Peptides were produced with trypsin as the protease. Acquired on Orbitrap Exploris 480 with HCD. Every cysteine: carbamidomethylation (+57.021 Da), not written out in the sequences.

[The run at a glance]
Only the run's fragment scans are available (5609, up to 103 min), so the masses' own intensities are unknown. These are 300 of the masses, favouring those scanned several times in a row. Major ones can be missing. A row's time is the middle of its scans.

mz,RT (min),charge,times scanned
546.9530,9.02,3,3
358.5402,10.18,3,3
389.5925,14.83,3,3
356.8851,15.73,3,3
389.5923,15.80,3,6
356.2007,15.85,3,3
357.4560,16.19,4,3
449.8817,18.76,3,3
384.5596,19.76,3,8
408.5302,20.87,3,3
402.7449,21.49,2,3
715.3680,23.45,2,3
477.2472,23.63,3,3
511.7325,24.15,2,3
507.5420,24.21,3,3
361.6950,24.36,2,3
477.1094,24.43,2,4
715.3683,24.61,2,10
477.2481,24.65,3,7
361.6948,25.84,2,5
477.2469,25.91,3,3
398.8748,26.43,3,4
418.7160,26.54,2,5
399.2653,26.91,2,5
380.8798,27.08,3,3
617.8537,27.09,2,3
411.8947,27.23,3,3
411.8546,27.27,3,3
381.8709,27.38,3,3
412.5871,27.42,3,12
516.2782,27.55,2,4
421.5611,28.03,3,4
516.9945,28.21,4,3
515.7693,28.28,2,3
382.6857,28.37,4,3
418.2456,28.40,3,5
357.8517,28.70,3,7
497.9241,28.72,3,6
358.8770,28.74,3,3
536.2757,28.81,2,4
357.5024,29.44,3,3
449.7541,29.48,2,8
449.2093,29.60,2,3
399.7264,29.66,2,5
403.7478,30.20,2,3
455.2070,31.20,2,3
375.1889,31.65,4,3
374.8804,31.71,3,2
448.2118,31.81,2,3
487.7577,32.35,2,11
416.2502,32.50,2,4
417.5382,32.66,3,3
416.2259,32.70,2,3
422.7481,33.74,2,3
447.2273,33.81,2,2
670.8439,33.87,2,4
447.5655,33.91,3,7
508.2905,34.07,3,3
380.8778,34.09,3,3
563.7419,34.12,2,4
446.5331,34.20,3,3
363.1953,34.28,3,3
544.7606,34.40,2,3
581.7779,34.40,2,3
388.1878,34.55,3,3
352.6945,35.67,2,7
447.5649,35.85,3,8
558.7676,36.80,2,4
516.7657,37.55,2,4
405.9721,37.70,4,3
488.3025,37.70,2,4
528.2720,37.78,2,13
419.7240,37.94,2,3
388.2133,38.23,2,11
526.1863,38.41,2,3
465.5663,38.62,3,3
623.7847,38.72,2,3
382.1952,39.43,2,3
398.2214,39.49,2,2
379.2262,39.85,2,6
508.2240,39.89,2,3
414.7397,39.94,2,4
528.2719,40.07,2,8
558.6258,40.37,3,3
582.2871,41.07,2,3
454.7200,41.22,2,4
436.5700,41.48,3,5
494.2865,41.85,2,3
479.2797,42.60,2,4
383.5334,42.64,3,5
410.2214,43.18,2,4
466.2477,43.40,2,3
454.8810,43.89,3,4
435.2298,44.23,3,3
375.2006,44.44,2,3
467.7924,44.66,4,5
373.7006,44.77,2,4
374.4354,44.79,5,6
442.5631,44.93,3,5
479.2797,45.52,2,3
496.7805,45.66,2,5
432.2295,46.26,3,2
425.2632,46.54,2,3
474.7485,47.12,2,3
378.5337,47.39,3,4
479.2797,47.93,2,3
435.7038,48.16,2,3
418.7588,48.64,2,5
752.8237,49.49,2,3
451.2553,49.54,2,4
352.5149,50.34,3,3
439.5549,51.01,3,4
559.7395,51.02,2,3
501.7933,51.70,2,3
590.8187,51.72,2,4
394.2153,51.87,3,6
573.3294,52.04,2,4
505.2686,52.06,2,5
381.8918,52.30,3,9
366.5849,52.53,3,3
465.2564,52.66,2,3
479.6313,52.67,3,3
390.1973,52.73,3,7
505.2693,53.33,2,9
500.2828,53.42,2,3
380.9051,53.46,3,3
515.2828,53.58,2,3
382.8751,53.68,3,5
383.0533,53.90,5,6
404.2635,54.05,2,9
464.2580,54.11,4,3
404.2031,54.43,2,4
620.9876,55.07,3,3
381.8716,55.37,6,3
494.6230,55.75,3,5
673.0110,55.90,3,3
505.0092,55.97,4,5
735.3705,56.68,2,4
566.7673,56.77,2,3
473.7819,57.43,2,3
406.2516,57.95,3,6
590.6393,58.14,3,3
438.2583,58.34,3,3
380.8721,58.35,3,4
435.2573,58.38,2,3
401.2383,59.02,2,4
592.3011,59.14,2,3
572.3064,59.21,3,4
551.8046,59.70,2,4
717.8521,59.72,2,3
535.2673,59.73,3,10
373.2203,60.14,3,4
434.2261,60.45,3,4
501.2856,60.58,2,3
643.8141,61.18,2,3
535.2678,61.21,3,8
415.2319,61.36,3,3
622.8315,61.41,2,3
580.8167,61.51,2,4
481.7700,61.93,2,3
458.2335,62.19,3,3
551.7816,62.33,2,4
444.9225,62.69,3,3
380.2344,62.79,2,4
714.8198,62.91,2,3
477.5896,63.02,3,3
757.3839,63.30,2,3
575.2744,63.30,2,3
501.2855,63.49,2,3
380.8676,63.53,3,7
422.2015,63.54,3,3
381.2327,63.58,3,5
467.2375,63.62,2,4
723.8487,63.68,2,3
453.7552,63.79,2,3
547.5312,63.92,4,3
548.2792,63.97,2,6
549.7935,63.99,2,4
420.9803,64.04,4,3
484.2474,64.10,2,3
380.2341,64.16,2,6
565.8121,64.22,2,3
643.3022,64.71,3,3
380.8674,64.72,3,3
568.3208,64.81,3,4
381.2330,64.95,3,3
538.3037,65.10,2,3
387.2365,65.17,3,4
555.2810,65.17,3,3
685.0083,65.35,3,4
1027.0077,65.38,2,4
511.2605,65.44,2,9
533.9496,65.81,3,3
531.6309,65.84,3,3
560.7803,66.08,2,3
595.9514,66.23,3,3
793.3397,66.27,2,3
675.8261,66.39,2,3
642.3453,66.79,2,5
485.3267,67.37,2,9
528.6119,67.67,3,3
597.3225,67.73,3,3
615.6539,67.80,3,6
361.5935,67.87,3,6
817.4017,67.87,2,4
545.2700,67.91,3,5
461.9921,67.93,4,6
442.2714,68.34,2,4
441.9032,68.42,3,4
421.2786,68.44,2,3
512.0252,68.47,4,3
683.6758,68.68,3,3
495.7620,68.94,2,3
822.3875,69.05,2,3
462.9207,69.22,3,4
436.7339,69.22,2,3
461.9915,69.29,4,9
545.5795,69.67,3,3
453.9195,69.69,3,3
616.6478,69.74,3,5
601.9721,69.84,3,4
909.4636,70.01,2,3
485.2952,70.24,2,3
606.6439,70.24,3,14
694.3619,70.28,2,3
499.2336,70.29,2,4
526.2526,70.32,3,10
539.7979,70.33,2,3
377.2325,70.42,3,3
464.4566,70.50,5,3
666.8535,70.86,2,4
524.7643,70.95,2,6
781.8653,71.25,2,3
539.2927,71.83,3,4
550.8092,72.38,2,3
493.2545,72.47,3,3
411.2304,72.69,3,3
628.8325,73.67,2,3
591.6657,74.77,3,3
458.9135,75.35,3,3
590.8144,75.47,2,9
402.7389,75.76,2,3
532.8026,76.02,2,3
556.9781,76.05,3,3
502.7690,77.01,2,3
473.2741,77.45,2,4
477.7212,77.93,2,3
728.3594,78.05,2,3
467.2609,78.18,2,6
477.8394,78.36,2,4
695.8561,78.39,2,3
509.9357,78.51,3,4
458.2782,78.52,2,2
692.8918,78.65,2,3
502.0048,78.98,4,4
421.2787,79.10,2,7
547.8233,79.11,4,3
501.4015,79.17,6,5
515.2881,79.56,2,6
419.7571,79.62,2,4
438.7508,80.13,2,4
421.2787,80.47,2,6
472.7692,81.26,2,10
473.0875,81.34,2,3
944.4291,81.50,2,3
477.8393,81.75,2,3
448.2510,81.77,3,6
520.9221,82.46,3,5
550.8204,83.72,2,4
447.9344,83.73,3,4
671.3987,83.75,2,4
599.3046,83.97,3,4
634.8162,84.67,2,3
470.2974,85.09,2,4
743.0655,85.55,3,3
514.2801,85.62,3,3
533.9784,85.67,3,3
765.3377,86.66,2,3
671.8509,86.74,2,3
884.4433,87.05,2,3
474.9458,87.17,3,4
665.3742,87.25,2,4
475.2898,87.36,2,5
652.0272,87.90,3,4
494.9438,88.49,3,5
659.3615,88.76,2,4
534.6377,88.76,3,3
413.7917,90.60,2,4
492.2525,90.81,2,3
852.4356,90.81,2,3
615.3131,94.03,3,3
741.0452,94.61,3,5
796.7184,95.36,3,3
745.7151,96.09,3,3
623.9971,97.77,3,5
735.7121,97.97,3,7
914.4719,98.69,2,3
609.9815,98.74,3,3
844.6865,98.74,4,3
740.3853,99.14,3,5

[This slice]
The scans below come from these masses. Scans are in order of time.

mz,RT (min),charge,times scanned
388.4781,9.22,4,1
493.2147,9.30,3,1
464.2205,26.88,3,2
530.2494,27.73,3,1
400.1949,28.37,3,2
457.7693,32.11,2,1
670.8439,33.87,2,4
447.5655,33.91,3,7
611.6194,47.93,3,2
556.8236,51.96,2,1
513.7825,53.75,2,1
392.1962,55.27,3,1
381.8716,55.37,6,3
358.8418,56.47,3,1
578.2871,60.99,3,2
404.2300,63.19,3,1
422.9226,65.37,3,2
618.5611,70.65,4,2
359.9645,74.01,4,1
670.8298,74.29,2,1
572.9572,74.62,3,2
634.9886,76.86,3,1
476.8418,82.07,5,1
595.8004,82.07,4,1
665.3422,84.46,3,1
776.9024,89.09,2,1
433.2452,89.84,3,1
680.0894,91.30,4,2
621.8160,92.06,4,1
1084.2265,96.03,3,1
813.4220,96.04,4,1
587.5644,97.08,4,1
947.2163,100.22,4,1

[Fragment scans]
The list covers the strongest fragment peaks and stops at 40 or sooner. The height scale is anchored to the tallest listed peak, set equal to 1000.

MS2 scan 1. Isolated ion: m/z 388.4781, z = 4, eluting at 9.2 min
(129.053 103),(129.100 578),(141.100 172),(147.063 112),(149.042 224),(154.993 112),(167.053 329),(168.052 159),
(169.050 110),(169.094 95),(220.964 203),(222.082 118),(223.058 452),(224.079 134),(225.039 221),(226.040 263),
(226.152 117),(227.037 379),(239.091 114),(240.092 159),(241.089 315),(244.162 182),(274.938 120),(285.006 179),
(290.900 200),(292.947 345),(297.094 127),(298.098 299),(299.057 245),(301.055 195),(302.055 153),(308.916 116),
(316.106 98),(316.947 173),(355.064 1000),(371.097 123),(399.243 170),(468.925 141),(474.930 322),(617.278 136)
Assigned peaks:
129.100  y1-H2O
474.930  y13^3+
244.162  y2
399.243  y7^2+
468.925  b13^3+
226.152  b2
Assignment: KPAEEKAPAEKKPK (prob. 90%)

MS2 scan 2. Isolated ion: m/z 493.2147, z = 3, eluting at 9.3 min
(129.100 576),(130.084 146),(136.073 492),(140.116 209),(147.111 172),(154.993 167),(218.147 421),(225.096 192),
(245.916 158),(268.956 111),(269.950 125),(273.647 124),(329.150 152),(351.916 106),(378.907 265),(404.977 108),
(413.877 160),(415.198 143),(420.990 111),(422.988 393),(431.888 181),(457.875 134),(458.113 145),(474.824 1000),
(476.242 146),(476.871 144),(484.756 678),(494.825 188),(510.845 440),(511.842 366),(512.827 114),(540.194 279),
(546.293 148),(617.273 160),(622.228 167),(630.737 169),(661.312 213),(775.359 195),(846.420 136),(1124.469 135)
Assigned peaks:
129.100  y1-H2O
136.073  immonium Y
218.147  y2
540.194  b5
661.312  y6
775.359  y7
225.096  b2
147.111  y1
630.737  b11^2+
622.228  b11-NH3^2+
329.150  int DGR
546.293  y5
130.084  y1-NH3
1124.469  y10
273.647  y5^2+
Assignment: HSEGEYNDGRDAK (prob. 99%)

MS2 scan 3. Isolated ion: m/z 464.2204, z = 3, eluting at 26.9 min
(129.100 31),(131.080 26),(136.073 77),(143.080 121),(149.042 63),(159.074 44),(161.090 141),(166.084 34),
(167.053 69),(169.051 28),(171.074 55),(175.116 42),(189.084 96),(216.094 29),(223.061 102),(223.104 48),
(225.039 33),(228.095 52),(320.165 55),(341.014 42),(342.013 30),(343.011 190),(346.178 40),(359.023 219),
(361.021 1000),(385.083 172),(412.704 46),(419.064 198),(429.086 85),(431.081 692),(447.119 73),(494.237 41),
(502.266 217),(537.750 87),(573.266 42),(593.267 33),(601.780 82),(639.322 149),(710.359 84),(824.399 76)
Assigned peaks:
502.266  y5
639.322  y6
161.090  a2
189.084  b2
537.750  y10^2+
710.359  y7
601.780  y12^2+
136.073  immonium Y
824.399  y8
320.165  y6^2+
171.074  b2-H2O
228.095  b3-H2O
412.704  y8^2+
573.266  y11^2+
175.116  y1
494.237  y9^2+
346.178  y3
593.267  y12-NH3^2+
216.094  int GAS
Assignment: STGASYNAHGVNGR (prob. 99%)

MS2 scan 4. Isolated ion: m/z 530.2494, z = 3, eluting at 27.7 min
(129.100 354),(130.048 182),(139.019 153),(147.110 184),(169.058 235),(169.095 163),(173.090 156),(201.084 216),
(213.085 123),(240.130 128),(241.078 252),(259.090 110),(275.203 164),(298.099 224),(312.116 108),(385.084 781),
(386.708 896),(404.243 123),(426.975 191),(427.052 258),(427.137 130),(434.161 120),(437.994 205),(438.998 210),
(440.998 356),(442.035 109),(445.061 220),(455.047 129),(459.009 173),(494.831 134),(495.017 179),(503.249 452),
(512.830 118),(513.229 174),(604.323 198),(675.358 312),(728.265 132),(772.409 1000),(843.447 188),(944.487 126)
Assigned peaks:
772.409  y7
386.708  y7^2+
129.100  y1-H2O
675.358  y6
169.058  b2-H2O
298.099  b3-H2O
604.323  y5
843.447  y8
147.110  y1
275.203  y2
728.265  b7-H2O
427.137  b4-H2O
240.130  int APA
944.487  y9
404.243  y3
Assignment: EGEEAETAPAAEEKK (prob. 99%)

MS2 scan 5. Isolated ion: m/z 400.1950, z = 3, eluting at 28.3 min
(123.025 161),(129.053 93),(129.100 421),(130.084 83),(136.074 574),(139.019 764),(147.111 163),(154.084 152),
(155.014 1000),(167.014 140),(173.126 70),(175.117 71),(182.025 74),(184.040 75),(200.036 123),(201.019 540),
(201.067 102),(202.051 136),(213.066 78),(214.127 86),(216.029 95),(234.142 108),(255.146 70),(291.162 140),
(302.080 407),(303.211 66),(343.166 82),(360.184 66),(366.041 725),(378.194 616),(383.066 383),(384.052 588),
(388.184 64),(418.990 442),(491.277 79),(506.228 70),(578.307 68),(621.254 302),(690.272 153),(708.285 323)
Assigned peaks:
378.194  y4
136.074  immonium Y
129.100  y1-H2O
708.285  b6
621.254  b5
147.111  y1
690.272  b6-H2O
291.162  y3
234.142  y2
214.127  b2
130.084  y1-NH3
343.166  b3
491.277  y5
506.228  b4
578.307  y6
360.184  y4-H2O
Assignment: GREYDSISGSK (prob. 99%)

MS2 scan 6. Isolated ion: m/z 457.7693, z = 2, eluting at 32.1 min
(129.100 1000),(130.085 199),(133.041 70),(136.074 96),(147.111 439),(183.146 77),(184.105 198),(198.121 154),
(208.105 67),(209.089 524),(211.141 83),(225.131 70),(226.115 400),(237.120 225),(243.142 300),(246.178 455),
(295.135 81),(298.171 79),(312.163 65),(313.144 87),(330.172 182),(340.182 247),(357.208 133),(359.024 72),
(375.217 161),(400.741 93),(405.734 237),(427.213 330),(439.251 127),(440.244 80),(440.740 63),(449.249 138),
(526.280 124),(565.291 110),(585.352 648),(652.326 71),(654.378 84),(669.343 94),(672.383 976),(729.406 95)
Assigned peaks:
129.100  y1-H2O
672.383  y6
585.352  y5
246.178  y2
147.111  y1
226.115  b2-NH3
427.213  int SPIE
243.142  b2
340.182  int PIE
130.085  y1-NH3
330.172  b3
375.217  y3
449.249  precursor-NH3^2+
357.208  y3-H2O
439.251  int PIEV
669.343  b6
400.741  y7^2+
313.144  b3-NH3
654.378  y6-H2O
211.141  int PI
298.171  int SPI
183.146  int PI-CO
652.326  b6-NH3
225.131  b2-H2O
312.163  b3-H2O
Assignment: NKSPIEVK (prob. 99%)

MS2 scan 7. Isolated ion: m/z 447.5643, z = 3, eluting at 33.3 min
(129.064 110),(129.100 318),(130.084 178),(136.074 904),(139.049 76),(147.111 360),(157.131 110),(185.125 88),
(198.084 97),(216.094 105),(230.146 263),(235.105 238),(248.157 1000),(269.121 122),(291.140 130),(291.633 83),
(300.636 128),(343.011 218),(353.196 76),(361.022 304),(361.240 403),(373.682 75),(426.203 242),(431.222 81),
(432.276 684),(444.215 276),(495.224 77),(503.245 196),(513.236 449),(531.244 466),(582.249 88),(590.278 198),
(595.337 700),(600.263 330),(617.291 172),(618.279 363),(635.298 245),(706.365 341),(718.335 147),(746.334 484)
Assigned peaks:
248.157  y2
136.074  immonium Y
595.337  y5
432.276  y4
746.334  b7
531.244  b5
513.236  b5-H2O
361.240  y3
618.279  b6
147.111  y1
706.365  y6-NH3
600.263  b6-H2O
129.100  y1-H2O
444.215  b4
230.146  y2-H2O
426.203  b4-H2O
235.105  int YA
590.278  a6
130.084  y1-NH3
718.335  a7
300.636  b6-H2O^2+
269.121  b2-NH3
157.131  int AI-CO
216.094  int SQ
198.084  int SQ-H2O
185.125  int AI
353.196  y6-H2O^2+
Assignment: ERTGSSQYAITK (prob. 99%)

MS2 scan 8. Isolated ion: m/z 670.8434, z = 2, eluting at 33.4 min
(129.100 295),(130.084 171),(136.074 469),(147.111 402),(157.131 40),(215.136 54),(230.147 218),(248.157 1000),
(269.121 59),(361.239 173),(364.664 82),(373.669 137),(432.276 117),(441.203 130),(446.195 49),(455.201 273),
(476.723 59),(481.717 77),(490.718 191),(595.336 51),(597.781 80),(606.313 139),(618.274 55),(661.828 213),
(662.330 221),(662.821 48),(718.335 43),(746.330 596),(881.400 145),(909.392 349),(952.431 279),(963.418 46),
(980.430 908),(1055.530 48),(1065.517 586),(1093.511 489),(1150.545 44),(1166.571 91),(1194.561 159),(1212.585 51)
The same neutral mass as scan 7, in a different charge state and at about the same time. Shared peaks include scan 7's b6, b7, y1, y2, y3, y4 and y5.
Assigned peaks:
248.157  y2
980.430  b9
746.330  b7
1065.517  a10
1093.511  b10
136.074  immonium Y
147.111  y1
909.392  b8
129.100  y1-H2O
952.431  a9
455.201  b8^2+
662.330  precursor-H2O^2+ isotope
230.147  y2-H2O
661.828  precursor-H2O^2+
490.718  b9^2+
361.239  y3
130.084  y1-NH3
1194.561  b11
881.400  a8
606.313  y11^2+
373.669  b7^2+
432.276  y4
364.664  b7-H2O^2+
597.781  b11^2+
481.717  b9-H2O^2+
269.121  b2-NH3
618.274  b6
215.136  int IT
595.336  y5
446.195  b8-H2O^2+
1055.530  y10
718.335  a7
Assignment: ERTGSSQYAITK (prob. 99%)

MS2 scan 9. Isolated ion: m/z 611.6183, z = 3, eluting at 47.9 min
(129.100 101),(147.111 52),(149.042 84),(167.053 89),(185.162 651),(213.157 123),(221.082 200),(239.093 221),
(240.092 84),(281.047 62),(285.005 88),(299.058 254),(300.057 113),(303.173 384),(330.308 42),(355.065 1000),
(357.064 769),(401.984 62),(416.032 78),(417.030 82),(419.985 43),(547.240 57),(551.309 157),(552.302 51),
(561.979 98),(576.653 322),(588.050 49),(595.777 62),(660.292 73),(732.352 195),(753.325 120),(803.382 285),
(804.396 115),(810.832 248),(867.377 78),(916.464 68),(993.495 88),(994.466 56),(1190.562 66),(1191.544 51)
Assigned peaks:
185.162  a2
303.173  y2
803.382  y7
810.832  y14^2+
732.352  y6
213.157  b2
753.325  y13^2+
867.377  y15^2+
660.292  y11^2+
916.464  y8
595.777  y10^2+
547.240  y4
Assignment: VIDGEENCIAGKEDQR (prob. 99%)

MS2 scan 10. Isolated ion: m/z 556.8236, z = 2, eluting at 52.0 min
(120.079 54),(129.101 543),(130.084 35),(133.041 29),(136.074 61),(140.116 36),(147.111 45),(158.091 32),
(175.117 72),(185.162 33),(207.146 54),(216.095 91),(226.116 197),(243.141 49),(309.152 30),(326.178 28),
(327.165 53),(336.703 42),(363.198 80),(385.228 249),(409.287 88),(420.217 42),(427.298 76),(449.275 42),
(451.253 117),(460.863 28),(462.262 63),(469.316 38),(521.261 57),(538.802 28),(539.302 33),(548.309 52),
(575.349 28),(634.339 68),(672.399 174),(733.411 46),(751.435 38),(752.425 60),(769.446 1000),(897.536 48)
Assigned peaks:
769.446  y7
385.228  y7^2+
672.399  y6
216.095  b2
175.117  y1
462.262  y4
752.425  y7-NH3
521.261  b5-NH3
327.165  b3-NH3
548.309  precursor-NH3^2+
243.141  int NK
897.536  y8
336.703  y6^2+
449.275  y8^2+
751.435  y7-H2O
158.091  y1-NH3
326.178  b3-H2O
575.349  y5
Assignment: TNKPPLSLSR (prob. 99%)

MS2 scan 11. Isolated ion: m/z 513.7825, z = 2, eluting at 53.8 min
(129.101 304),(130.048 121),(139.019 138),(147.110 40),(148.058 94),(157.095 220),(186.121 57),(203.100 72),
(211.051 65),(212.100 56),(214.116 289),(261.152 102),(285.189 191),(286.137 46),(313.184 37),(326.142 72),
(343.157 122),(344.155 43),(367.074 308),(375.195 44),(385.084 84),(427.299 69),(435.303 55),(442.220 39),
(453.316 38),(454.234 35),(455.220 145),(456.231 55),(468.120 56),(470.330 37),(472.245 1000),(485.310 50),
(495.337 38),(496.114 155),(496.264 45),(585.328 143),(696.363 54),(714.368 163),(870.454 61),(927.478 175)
Assigned peaks:
472.245  y4
129.101  a2
214.116  b3
157.095  b2
285.189  a4
927.478  y9
714.368  y6
455.220  y4-NH3
585.328  y5
343.157  int GGVE
261.152  y2
326.142  int PNN
870.454  y8
186.121  a3
212.100  int PN
696.363  y6-H2O
286.137  int GVE
375.195  y3
147.110  y1
442.220  b5
313.184  b4
454.234  y4-H2O
Assignment: VGGVEIPNNK (prob. 99%)

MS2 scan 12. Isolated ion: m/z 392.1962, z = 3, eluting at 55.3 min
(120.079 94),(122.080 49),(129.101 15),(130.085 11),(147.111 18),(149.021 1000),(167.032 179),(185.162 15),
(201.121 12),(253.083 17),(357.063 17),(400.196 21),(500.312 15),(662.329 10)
Assigned peaks:
120.079  immonium F
400.196  y7^2+
147.111  y1
129.101  y1-H2O
130.085  y1-NH3
662.329  y6
Assignment: FDIHEGETVK (prob. 90%)

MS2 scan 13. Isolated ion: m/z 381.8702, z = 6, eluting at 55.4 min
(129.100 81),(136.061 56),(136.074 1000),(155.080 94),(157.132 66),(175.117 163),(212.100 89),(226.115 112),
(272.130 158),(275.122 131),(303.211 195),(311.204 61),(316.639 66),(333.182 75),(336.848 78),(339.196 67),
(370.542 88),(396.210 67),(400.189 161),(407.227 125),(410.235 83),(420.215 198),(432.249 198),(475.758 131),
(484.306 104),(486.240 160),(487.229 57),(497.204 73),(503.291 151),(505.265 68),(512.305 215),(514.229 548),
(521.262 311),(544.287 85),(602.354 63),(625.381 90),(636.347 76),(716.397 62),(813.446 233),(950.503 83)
Assigned peaks:
136.074  immonium Y
514.229  b4
813.446  y7
432.249  y3
303.211  y2
175.117  y1
400.189  b3
272.130  b2
503.291  y4
275.122  int HH
475.758  y8^2+
407.227  y7^2+
226.115  int PGA
155.080  int PG
212.100  int PN
544.287  y9^2+
410.235  int PGAIA
950.503  y8
636.347  y11^2+
497.204  b4-NH3
339.196  int PGAI
602.354  y5
716.397  y6
Assignment: RDQNYPGAIAIHHPNVAEKR (prob. 99%)

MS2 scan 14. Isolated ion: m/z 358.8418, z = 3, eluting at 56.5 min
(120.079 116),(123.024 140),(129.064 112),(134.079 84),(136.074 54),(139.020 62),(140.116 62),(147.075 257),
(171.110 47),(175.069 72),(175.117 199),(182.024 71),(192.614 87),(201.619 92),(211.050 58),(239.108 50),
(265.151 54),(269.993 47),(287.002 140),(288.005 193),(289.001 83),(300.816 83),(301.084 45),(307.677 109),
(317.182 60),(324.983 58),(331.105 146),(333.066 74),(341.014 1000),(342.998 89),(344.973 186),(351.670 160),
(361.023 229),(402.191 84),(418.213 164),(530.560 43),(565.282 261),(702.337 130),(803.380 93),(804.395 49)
Assigned peaks:
565.282  y4
147.075  a2
175.117  y1
418.213  y3
351.670  y5^2+
702.337  y5
120.079  immonium F
803.380  y6
402.191  y6^2+
300.816  y7^3+
175.069  b2
Assignment: SSPTHFGWR (prob. 99%)

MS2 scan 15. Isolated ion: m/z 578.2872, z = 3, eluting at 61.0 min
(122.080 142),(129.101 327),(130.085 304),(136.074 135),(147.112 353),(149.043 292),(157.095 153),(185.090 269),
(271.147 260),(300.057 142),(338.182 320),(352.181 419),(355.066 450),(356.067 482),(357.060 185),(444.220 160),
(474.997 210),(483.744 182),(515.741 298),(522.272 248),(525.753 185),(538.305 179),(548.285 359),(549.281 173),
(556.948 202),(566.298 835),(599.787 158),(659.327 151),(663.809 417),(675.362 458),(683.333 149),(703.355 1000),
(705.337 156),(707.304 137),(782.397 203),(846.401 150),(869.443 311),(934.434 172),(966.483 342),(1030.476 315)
Assigned peaks:
703.355  b6
566.298  b5
675.362  a6
352.181  b6^2+
663.809  b11^2+
548.285  b5-H2O
147.112  y1
966.483  y8-CH4SO
129.101  y1-H2O
1030.476  y8
869.443  b8-H2O
130.085  y1-NH3
515.741  y8^2+
185.090  int PS
271.147  b2
782.397  b7-H2O
556.948  precursor-CH4SO^3+
525.753  b9^2+
483.744  y8-CH4SO^2+
538.305  a5
549.281  b5-NH3
444.220  b8^2+
157.095  int PS-CO
846.401  y6
683.333  y5
136.074  immonium Y
Assignment: RNPPTHPSYFEM(ox)IK (prob. 99%)

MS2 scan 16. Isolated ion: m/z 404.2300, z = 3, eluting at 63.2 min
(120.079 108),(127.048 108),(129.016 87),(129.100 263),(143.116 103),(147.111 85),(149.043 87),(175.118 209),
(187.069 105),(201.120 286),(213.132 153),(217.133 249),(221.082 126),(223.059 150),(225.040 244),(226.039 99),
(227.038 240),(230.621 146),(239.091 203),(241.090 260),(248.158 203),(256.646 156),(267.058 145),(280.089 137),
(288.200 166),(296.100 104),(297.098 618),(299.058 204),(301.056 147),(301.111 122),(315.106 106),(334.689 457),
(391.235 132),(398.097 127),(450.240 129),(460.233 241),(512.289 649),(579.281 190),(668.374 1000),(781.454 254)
Assigned peaks: no assignments
Assignment: no reliable match

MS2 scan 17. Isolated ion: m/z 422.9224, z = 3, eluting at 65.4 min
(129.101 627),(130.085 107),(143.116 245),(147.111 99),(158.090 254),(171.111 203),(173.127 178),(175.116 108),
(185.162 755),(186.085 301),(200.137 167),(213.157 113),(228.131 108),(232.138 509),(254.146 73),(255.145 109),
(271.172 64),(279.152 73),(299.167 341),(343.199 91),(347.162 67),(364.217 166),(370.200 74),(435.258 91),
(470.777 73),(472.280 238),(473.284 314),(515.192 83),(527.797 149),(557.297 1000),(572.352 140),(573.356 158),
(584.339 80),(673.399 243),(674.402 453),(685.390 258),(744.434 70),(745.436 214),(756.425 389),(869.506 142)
Assigned peaks:
557.297  y5
185.162  a2
232.138  y2
756.425  y7
299.167  int INA
186.085  int NA
685.390  y6
158.090  y1-NH3
200.137  int AK
527.797  y10^2+
869.506  y8
213.157  b2
228.131  int IN
175.116  y1
435.258  y8^2+
343.199  y6^2+
584.339  y11^2+
370.200  y7-NH3^2+
279.152  y5^2+
470.777  y9^2+
347.162  y3
Assignment: VINALAKPIDGR (prob. 99%)

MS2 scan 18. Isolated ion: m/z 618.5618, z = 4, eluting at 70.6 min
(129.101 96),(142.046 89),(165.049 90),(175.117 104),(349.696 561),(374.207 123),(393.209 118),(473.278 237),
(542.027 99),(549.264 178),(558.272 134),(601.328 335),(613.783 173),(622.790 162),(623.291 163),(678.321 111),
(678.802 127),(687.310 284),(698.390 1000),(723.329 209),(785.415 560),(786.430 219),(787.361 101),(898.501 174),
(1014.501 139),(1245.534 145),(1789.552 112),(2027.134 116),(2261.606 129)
Assigned peaks:
698.390  y6
349.696  y6^2+
785.415  y7
601.328  y5
687.310  b12^2+
473.278  y4
549.264  b10-H2O^2+
898.501  y8
613.783  b11-H2O^2+
623.291  b11^2+ isotope
622.790  b11^2+
1014.501  b9
558.272  b10^2+
678.802  b12-NH3^2+
374.207  y3
393.209  y7^2+
678.321  b12-H2O^2+
175.117  y1
787.361  b14^2+
Assignment: KFSHLDSAQTEEAEISPQVQAR (prob. 90%)

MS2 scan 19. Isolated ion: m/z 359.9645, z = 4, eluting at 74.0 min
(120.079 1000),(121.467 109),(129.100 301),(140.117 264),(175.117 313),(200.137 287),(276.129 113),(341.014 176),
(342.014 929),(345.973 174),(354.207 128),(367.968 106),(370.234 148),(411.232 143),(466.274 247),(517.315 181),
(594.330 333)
Assigned peaks:
120.079  immonium F
594.330  y4
175.117  y1
466.274  y3
517.315  b4
370.234  b3
411.232  y6^2+
354.207  y5^2+
Assignment: KLQFVNLQYKR (prob. 99%)

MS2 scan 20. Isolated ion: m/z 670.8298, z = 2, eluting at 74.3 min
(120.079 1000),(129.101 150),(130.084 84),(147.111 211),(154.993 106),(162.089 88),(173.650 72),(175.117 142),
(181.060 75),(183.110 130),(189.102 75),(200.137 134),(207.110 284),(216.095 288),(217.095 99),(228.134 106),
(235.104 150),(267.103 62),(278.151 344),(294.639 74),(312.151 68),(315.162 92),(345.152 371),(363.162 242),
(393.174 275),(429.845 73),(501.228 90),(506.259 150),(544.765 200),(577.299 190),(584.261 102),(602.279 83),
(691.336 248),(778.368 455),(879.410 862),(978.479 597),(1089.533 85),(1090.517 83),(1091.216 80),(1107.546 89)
Assigned peaks:
120.079  immonium F
879.410  y8
978.479  y9
778.368  y7
345.152  b3-H2O
278.151  y2
216.095  int SQ
207.110  a2
393.174  y3
691.336  y6
363.162  b3
147.111  y1
544.765  y10-H2O^2+
577.299  y5
129.101  y1-H2O
506.259  y4
235.104  b2
200.137  int QV-CO
228.134  int QV
217.095  b2-H2O
315.162  int SQV
130.084  y1-NH3
Assignment: FSQVTSNALDMK (prob. 99%)

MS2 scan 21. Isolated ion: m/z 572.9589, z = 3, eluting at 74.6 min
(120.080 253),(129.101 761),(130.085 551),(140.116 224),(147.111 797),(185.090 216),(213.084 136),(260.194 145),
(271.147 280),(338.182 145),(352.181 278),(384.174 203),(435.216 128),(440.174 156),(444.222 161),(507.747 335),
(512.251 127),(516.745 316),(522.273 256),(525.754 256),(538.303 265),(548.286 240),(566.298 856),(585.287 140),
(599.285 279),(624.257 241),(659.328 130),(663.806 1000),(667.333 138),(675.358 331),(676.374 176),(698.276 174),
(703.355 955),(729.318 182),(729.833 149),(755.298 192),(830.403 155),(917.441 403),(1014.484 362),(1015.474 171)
Against scan 15, this peptide measures about 15.98 Da lighter. Recurring here: that scan's b2, b5, b6, b6^2+, b8^2+, b9^2+, b11^2+ and y1. Shifted by that mass, divided by the ion's charge: that scan's y6 to 830.403, y8 to 1014.484, y8^2+ to 507.747.
Assigned peaks:
663.806  b11^2+
703.355  b6
566.298  b5
147.111  y1
129.101  y1-H2O
130.085  y1-NH3
917.441  y7
1014.484  y8
507.747  y8^2+
675.358  a6
516.745  b9-H2O^2+
271.147  b2
599.285  b10^2+
352.181  b6^2+
538.303  a5
525.754  b9^2+
120.080  immonium F
624.257  int PSYFE
548.286  b5-H2O
185.090  int PS
755.298  int PSYFEM
444.222  b8^2+
440.174  int YFE
830.403  y6
260.194  y2
435.216  b8-H2O^2+
Assignment: RNPPTHPSYFEMIK (prob. 90%)

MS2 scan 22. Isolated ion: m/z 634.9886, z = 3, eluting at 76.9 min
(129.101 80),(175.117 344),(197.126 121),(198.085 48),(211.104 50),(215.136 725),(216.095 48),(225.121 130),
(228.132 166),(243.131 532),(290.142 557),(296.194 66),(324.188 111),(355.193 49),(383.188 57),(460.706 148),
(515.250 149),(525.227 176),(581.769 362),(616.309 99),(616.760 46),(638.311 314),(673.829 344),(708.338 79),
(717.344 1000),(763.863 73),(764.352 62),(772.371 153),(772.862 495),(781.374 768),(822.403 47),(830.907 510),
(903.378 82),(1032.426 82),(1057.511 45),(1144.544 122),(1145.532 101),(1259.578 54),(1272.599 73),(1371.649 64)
Assigned peaks:
717.344  y13^2+
781.374  y14^2+
215.136  a2
290.142  y2
243.131  b2
830.907  y15^2+
772.862  y14-NH3^2+
581.769  y10^2+
175.117  y1
673.829  y12^2+
638.311  y11^2+
525.227  y9^2+
228.132  int VQ
772.371  y14-H2O^2+
460.706  y8^2+
225.121  b2-H2O
324.188  b3-H2O
1032.426  y9-NH3
903.378  y8-NH3
708.338  y13-H2O^2+
198.085  int QS-H2O
216.095  int QS
Assignment: ELVQSALLESNTGRDDR (prob. 70%) / ELVQSALIESNTGRDDR (prob. 30%)

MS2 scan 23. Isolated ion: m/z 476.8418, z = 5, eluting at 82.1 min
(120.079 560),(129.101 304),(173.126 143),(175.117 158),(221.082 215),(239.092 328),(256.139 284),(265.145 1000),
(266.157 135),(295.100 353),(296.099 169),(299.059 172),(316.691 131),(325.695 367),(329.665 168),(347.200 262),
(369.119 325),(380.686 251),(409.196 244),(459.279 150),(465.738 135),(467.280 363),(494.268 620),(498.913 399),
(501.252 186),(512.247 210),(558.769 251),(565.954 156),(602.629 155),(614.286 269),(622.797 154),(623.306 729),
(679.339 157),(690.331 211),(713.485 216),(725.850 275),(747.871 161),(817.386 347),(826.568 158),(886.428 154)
Assigned peaks:
623.306  y5
494.268  y4
120.079  immonium F
498.913  y13^3+
817.386  y7
725.850  b13^2+
614.286  y11-NH3^2+
347.200  y3
558.769  y10^2+
380.686  y6^2+
409.196  y7^2+
690.331  b12^2+
512.247  b9^2+
501.252  y9^2+
747.871  y13^2+
175.117  y1
679.339  y12^2+
886.428  b8
622.797  y11^2+
266.157  b2
465.738  y8^2+
Assignment: HKGSFETVHIQDALGHEFATR (prob. 99%)

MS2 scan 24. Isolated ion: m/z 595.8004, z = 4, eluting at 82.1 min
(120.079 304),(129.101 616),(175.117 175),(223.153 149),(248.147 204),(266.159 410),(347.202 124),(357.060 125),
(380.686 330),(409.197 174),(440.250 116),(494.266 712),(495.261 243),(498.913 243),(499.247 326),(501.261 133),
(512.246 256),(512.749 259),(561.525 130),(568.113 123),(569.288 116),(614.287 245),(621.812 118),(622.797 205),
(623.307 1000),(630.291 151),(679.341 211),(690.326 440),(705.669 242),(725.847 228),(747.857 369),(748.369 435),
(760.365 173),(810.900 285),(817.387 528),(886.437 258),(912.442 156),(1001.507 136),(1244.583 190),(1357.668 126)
Same neutral mass as scan 23, in a different charge state and at about the same time. Recurring here: that scan's y6^2+, y7, y7^2+, y9^2+, y11^2+, y12^2+, y13^2+ and y13^3+.
Assigned peaks:
623.307  y5
494.266  y4
817.387  y7
690.326  b12^2+
748.369  y20^3+
266.159  b2
747.857  y13^2+
380.686  y6^2+
499.247  y13^3+ isotope
120.079  immonium F
810.900  b15^2+
512.749  b9^2+ isotope
886.437  b8
512.246  b9^2+
614.287  y11-NH3^2+
498.913  y13^3+
705.669  y19^3+
725.847  b13^2+
679.341  y12^2+
622.797  y11^2+
248.147  b2-H2O
1244.583  y11
175.117  y1
409.197  y7^2+
760.365  y6
912.442  y16^2+
1001.507  y9
501.261  y9^2+
561.525  y20^4+
1357.668  y12
347.202  y3
Assignment: HKGSFETVHIQDALGHEFATR (prob. 99%)

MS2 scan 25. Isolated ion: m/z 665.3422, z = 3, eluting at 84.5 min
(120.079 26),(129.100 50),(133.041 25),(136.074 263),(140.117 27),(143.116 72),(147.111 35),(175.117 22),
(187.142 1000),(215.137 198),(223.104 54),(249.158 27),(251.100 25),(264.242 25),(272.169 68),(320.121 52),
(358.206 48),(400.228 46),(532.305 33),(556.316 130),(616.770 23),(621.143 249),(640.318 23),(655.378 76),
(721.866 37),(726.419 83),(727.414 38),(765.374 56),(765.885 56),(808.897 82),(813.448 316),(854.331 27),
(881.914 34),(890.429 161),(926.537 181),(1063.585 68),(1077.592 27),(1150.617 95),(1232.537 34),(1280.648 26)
Assigned peaks:
187.142  a2
813.448  y8
136.074  immonium Y
215.137  b2
926.537  y9
890.429  y16^2+
556.316  y5
1150.617  y11
726.419  y7
808.897  y15^2+
655.378  y6
272.169  y2
1063.585  y10
765.374  y14^2+
223.104  int YS-CO
400.228  y3
721.866  y13^2+
881.914  y16-NH3^2+
532.305  y10^2+
251.100  int YS
175.117  y1
Assignment: TLYSSYESHLSAVGVQPR (prob. 90%)

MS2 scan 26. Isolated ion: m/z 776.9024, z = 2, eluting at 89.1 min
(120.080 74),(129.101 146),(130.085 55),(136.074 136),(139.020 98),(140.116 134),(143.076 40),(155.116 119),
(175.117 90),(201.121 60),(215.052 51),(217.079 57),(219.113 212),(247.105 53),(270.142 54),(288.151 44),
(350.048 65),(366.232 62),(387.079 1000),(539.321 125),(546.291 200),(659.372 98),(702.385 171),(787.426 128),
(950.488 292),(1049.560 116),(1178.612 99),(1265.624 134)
Assigned peaks:
950.488  y8
546.291  y5
136.074  immonium Y
1265.624  y11
787.426  y7
1049.560  y9
1178.612  y10
659.372  y6
175.117  y1
270.142  b3-H2O
288.151  b3
Assignment: SSLSEVYQIGQSVR (prob. 99%)

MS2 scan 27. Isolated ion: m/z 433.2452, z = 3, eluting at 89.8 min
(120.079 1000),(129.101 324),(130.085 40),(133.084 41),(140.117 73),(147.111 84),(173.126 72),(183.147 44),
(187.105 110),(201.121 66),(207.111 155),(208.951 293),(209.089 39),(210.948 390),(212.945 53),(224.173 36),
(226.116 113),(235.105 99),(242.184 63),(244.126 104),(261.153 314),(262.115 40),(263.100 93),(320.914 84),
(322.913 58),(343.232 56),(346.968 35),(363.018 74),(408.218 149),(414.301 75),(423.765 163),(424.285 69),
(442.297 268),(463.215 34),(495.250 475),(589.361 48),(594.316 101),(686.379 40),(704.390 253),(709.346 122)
Assigned peaks:
120.079  immonium F
495.250  y4
129.101  y1-H2O
261.153  y2
442.297  b4
704.390  b6
207.111  int SF-CO
408.218  y3
709.346  y6
187.105  int VS
244.126  y2-NH3
594.316  y5
235.105  int SF
263.100  int FD
147.111  y1
414.301  a4
173.126  int TV-CO
424.285  b4-H2O
201.121  int TV
242.184  b2
343.232  b3
589.361  b5
262.115  int FN
686.379  b6-H2O
130.085  y1-NH3
224.173  b2-H2O
463.215  int TVFD
Assignment: KLTVFDVSFNK (prob. 99%)

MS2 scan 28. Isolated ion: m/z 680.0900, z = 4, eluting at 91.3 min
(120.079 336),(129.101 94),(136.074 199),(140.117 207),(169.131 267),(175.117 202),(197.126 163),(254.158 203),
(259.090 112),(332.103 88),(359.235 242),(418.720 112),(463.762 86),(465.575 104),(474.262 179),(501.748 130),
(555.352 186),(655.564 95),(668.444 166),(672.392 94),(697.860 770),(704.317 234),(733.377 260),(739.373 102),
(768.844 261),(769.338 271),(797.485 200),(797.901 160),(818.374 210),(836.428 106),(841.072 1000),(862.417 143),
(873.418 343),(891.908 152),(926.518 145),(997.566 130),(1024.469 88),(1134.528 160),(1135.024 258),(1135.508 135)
Assigned peaks:
841.072  y22^3+
873.418  y23^3+
120.079  immonium F
169.131  a2
768.844  y13^2+
1135.024  y20^2+ isotope
359.235  y3
704.317  y12^2+
818.374  y14^2+
254.158  int PR
175.117  y1
136.074  immonium Y
474.262  y4
197.126  b2
1134.528  y20^2+
891.908  y15^2+
501.748  y9^2+
259.090  int EE
Assignment: VPPRPPGYAFVEFEEARDADDAIR (prob. 90%)

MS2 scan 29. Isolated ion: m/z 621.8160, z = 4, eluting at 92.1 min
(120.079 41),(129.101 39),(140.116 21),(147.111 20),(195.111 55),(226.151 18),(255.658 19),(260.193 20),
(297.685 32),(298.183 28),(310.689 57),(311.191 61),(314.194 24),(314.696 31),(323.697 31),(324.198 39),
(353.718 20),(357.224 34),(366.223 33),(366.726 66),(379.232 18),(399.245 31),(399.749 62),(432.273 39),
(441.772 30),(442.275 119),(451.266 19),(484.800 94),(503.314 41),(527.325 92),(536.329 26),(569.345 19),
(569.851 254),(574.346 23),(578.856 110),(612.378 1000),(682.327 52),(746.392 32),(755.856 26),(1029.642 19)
Assigned peaks:
682.327  b12^2+
120.079  immonium F
503.314  y5
432.273  y4
129.101  y1-H2O
746.392  y8
755.856  b13^2+
574.346  y6
147.111  y1
260.193  y2
451.266  b4
Assignment: LSLHTPVSFEHDFVEGDAATALK (prob. 90%)

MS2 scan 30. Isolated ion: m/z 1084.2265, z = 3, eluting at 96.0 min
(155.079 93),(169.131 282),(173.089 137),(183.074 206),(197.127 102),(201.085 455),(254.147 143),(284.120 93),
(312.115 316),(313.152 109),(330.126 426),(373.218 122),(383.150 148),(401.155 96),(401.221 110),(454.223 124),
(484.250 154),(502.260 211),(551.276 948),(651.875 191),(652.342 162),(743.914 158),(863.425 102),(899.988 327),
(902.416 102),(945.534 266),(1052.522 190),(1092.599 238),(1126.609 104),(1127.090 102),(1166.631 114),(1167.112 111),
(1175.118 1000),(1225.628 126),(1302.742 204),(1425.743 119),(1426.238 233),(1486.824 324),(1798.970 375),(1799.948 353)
Assigned peaks:
1175.118  y23^2+
551.276  int PPQLD
201.085  b2
330.126  b3
1798.970  y18
899.988  y18^2+
1486.824  y15
312.115  b3-H2O
169.131  int PV-CO
945.534  y10
1092.599  y11
1426.238  y28^2+ isotope
502.260  int PVGFT
183.074  b2-H2O
1302.742  y13
651.875  y13^2+
743.914  y15^2+
383.150  b4-H2O
254.147  int PVG
173.089  a2
1225.628  y24^2+
454.223  int PQLD
1425.743  y28^2+
1126.609  y22^2+
197.127  int PV
902.416  b9
Assignment: EAEAPVGFTPPQLDPNTPSPIFGGSTGGLLRK (prob. 90%)

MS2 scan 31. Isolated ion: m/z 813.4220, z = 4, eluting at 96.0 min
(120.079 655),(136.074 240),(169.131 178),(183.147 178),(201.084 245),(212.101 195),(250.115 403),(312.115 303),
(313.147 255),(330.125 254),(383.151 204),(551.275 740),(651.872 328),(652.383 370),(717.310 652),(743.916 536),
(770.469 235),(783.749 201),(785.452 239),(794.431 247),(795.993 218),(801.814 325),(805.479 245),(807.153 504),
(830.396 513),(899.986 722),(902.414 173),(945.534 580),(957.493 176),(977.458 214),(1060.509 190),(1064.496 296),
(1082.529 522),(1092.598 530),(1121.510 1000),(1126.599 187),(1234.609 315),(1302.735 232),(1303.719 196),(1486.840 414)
The same neutral mass as scan 30, at another charge and at about the same time. The peaks in common include scan 30's y10, y11, y13, y13^2+, y15, y15^2+, y18^2+ and y22^2+.
Assigned peaks:
551.275  int PPQLD
899.986  y18^2+
120.079  immonium F
945.534  y10
743.916  y15^2+
1092.598  y11
1486.840  y15
651.872  y13^2+
312.115  b3-H2O
313.147  int PNT
330.125  b3
794.431  y16^2+
201.084  b2
1302.735  y13
383.151  b4-H2O
783.749  y23^3+
212.101  int PN
1126.599  y22^2+
957.493  y19^2+
902.414  b9
Assignment: EAEAPVGFTPPQLDPNTPSPIFGGSTGGLLRK (prob. 90%)

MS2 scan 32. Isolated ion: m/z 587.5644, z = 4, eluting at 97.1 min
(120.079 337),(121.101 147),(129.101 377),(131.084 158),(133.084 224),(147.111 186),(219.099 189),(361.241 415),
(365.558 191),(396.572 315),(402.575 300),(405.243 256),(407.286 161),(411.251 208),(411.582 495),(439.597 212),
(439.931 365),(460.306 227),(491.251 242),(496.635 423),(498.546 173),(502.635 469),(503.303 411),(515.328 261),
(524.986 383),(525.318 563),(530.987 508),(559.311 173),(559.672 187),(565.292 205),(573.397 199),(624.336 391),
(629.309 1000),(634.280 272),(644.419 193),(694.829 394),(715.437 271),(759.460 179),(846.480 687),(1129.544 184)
Assigned peaks:
629.309  b11^2+
846.480  y8
361.241  y3
694.829  b12^2+
624.336  b6
129.101  y1-H2O
120.079  immonium F
634.280  int PPYFE
491.251  b9^2+
460.306  y4
573.397  y5
644.419  y6
147.111  y1
759.460  y7
Assignment: KTASVHPPYFEMISDAIVTLK (prob. 90%)

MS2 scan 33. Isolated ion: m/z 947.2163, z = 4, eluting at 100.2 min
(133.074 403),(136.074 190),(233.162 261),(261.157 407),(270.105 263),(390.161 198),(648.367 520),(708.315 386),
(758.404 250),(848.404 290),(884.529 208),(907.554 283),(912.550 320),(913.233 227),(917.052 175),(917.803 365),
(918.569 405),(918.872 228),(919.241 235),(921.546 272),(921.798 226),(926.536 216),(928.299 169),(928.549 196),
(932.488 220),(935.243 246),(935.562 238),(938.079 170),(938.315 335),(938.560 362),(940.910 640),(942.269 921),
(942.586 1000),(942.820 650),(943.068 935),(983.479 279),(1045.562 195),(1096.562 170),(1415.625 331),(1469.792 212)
Assigned peaks:
648.367  y6
261.157  b2
708.315  y13^2+
1415.625  y13
983.479  y9
233.162  a2
1469.792  b13
136.074  immonium Y
Assignment: IFLPDGLLDRSEIPEYLNGEVPGDYGYDPFGLSK (prob. 60%)

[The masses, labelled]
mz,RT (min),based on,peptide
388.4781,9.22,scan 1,KPAEEKAPAEKKPK
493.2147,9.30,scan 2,HSEGEYNDGRDAK
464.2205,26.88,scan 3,STGASYNAHGVNGR
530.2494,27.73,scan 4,EGEEAETAPAAEEKK
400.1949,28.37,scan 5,GREYDSISGSK
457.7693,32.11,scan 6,NKSPIEVK
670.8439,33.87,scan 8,ERTGSSQYAITK
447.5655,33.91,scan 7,ERTGSSQYAITK
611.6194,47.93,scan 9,VIDGEENCIAGKEDQR
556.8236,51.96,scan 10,TNKPPLSLSR
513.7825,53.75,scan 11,VGGVEIPNNK
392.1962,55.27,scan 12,FDIHEGETVK
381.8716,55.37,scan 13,RDQNYPGAIAIHHPNVAEKR
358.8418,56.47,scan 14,SSPTHFGWR
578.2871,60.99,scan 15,RNPPTHPSYFEM(ox)IK
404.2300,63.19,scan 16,no label
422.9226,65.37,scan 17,VINALAKPIDGR
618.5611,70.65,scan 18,KFSHLDSAQTEEAEISPQVQAR
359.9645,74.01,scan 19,KLQFVNLQYKR
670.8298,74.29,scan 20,FSQVTSNALDMK
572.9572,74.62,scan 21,RNPPTHPSYFEMIK
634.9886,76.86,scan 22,ELVQSALLESNTGRDDR (I or L uncertain)
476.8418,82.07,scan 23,HKGSFETVHIQDALGHEFATR
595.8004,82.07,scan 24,HKGSFETVHIQDALGHEFATR
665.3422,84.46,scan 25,TLYSSYESHLSAVGVQPR
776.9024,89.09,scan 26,SSLSEVYQIGQSVR
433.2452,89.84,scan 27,KLTVFDVSFNK
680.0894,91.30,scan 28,VPPRPPGYAFVEFEEARDADDAIR
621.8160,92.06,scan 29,LSLHTPVSFEHDFVEGDAATALK
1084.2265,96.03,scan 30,EAEAPVGFTPPQLDPNTPSPIFGGSTGGLLRK
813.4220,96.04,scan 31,EAEAPVGFTPPQLDPNTPSPIFGGSTGGLLRK
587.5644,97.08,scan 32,KTASVHPPYFEMISDAIVTLK
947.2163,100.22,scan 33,IFLPDGLLDRSEIPEYLNGEVPGDYGYDPFGLSK (uncertain)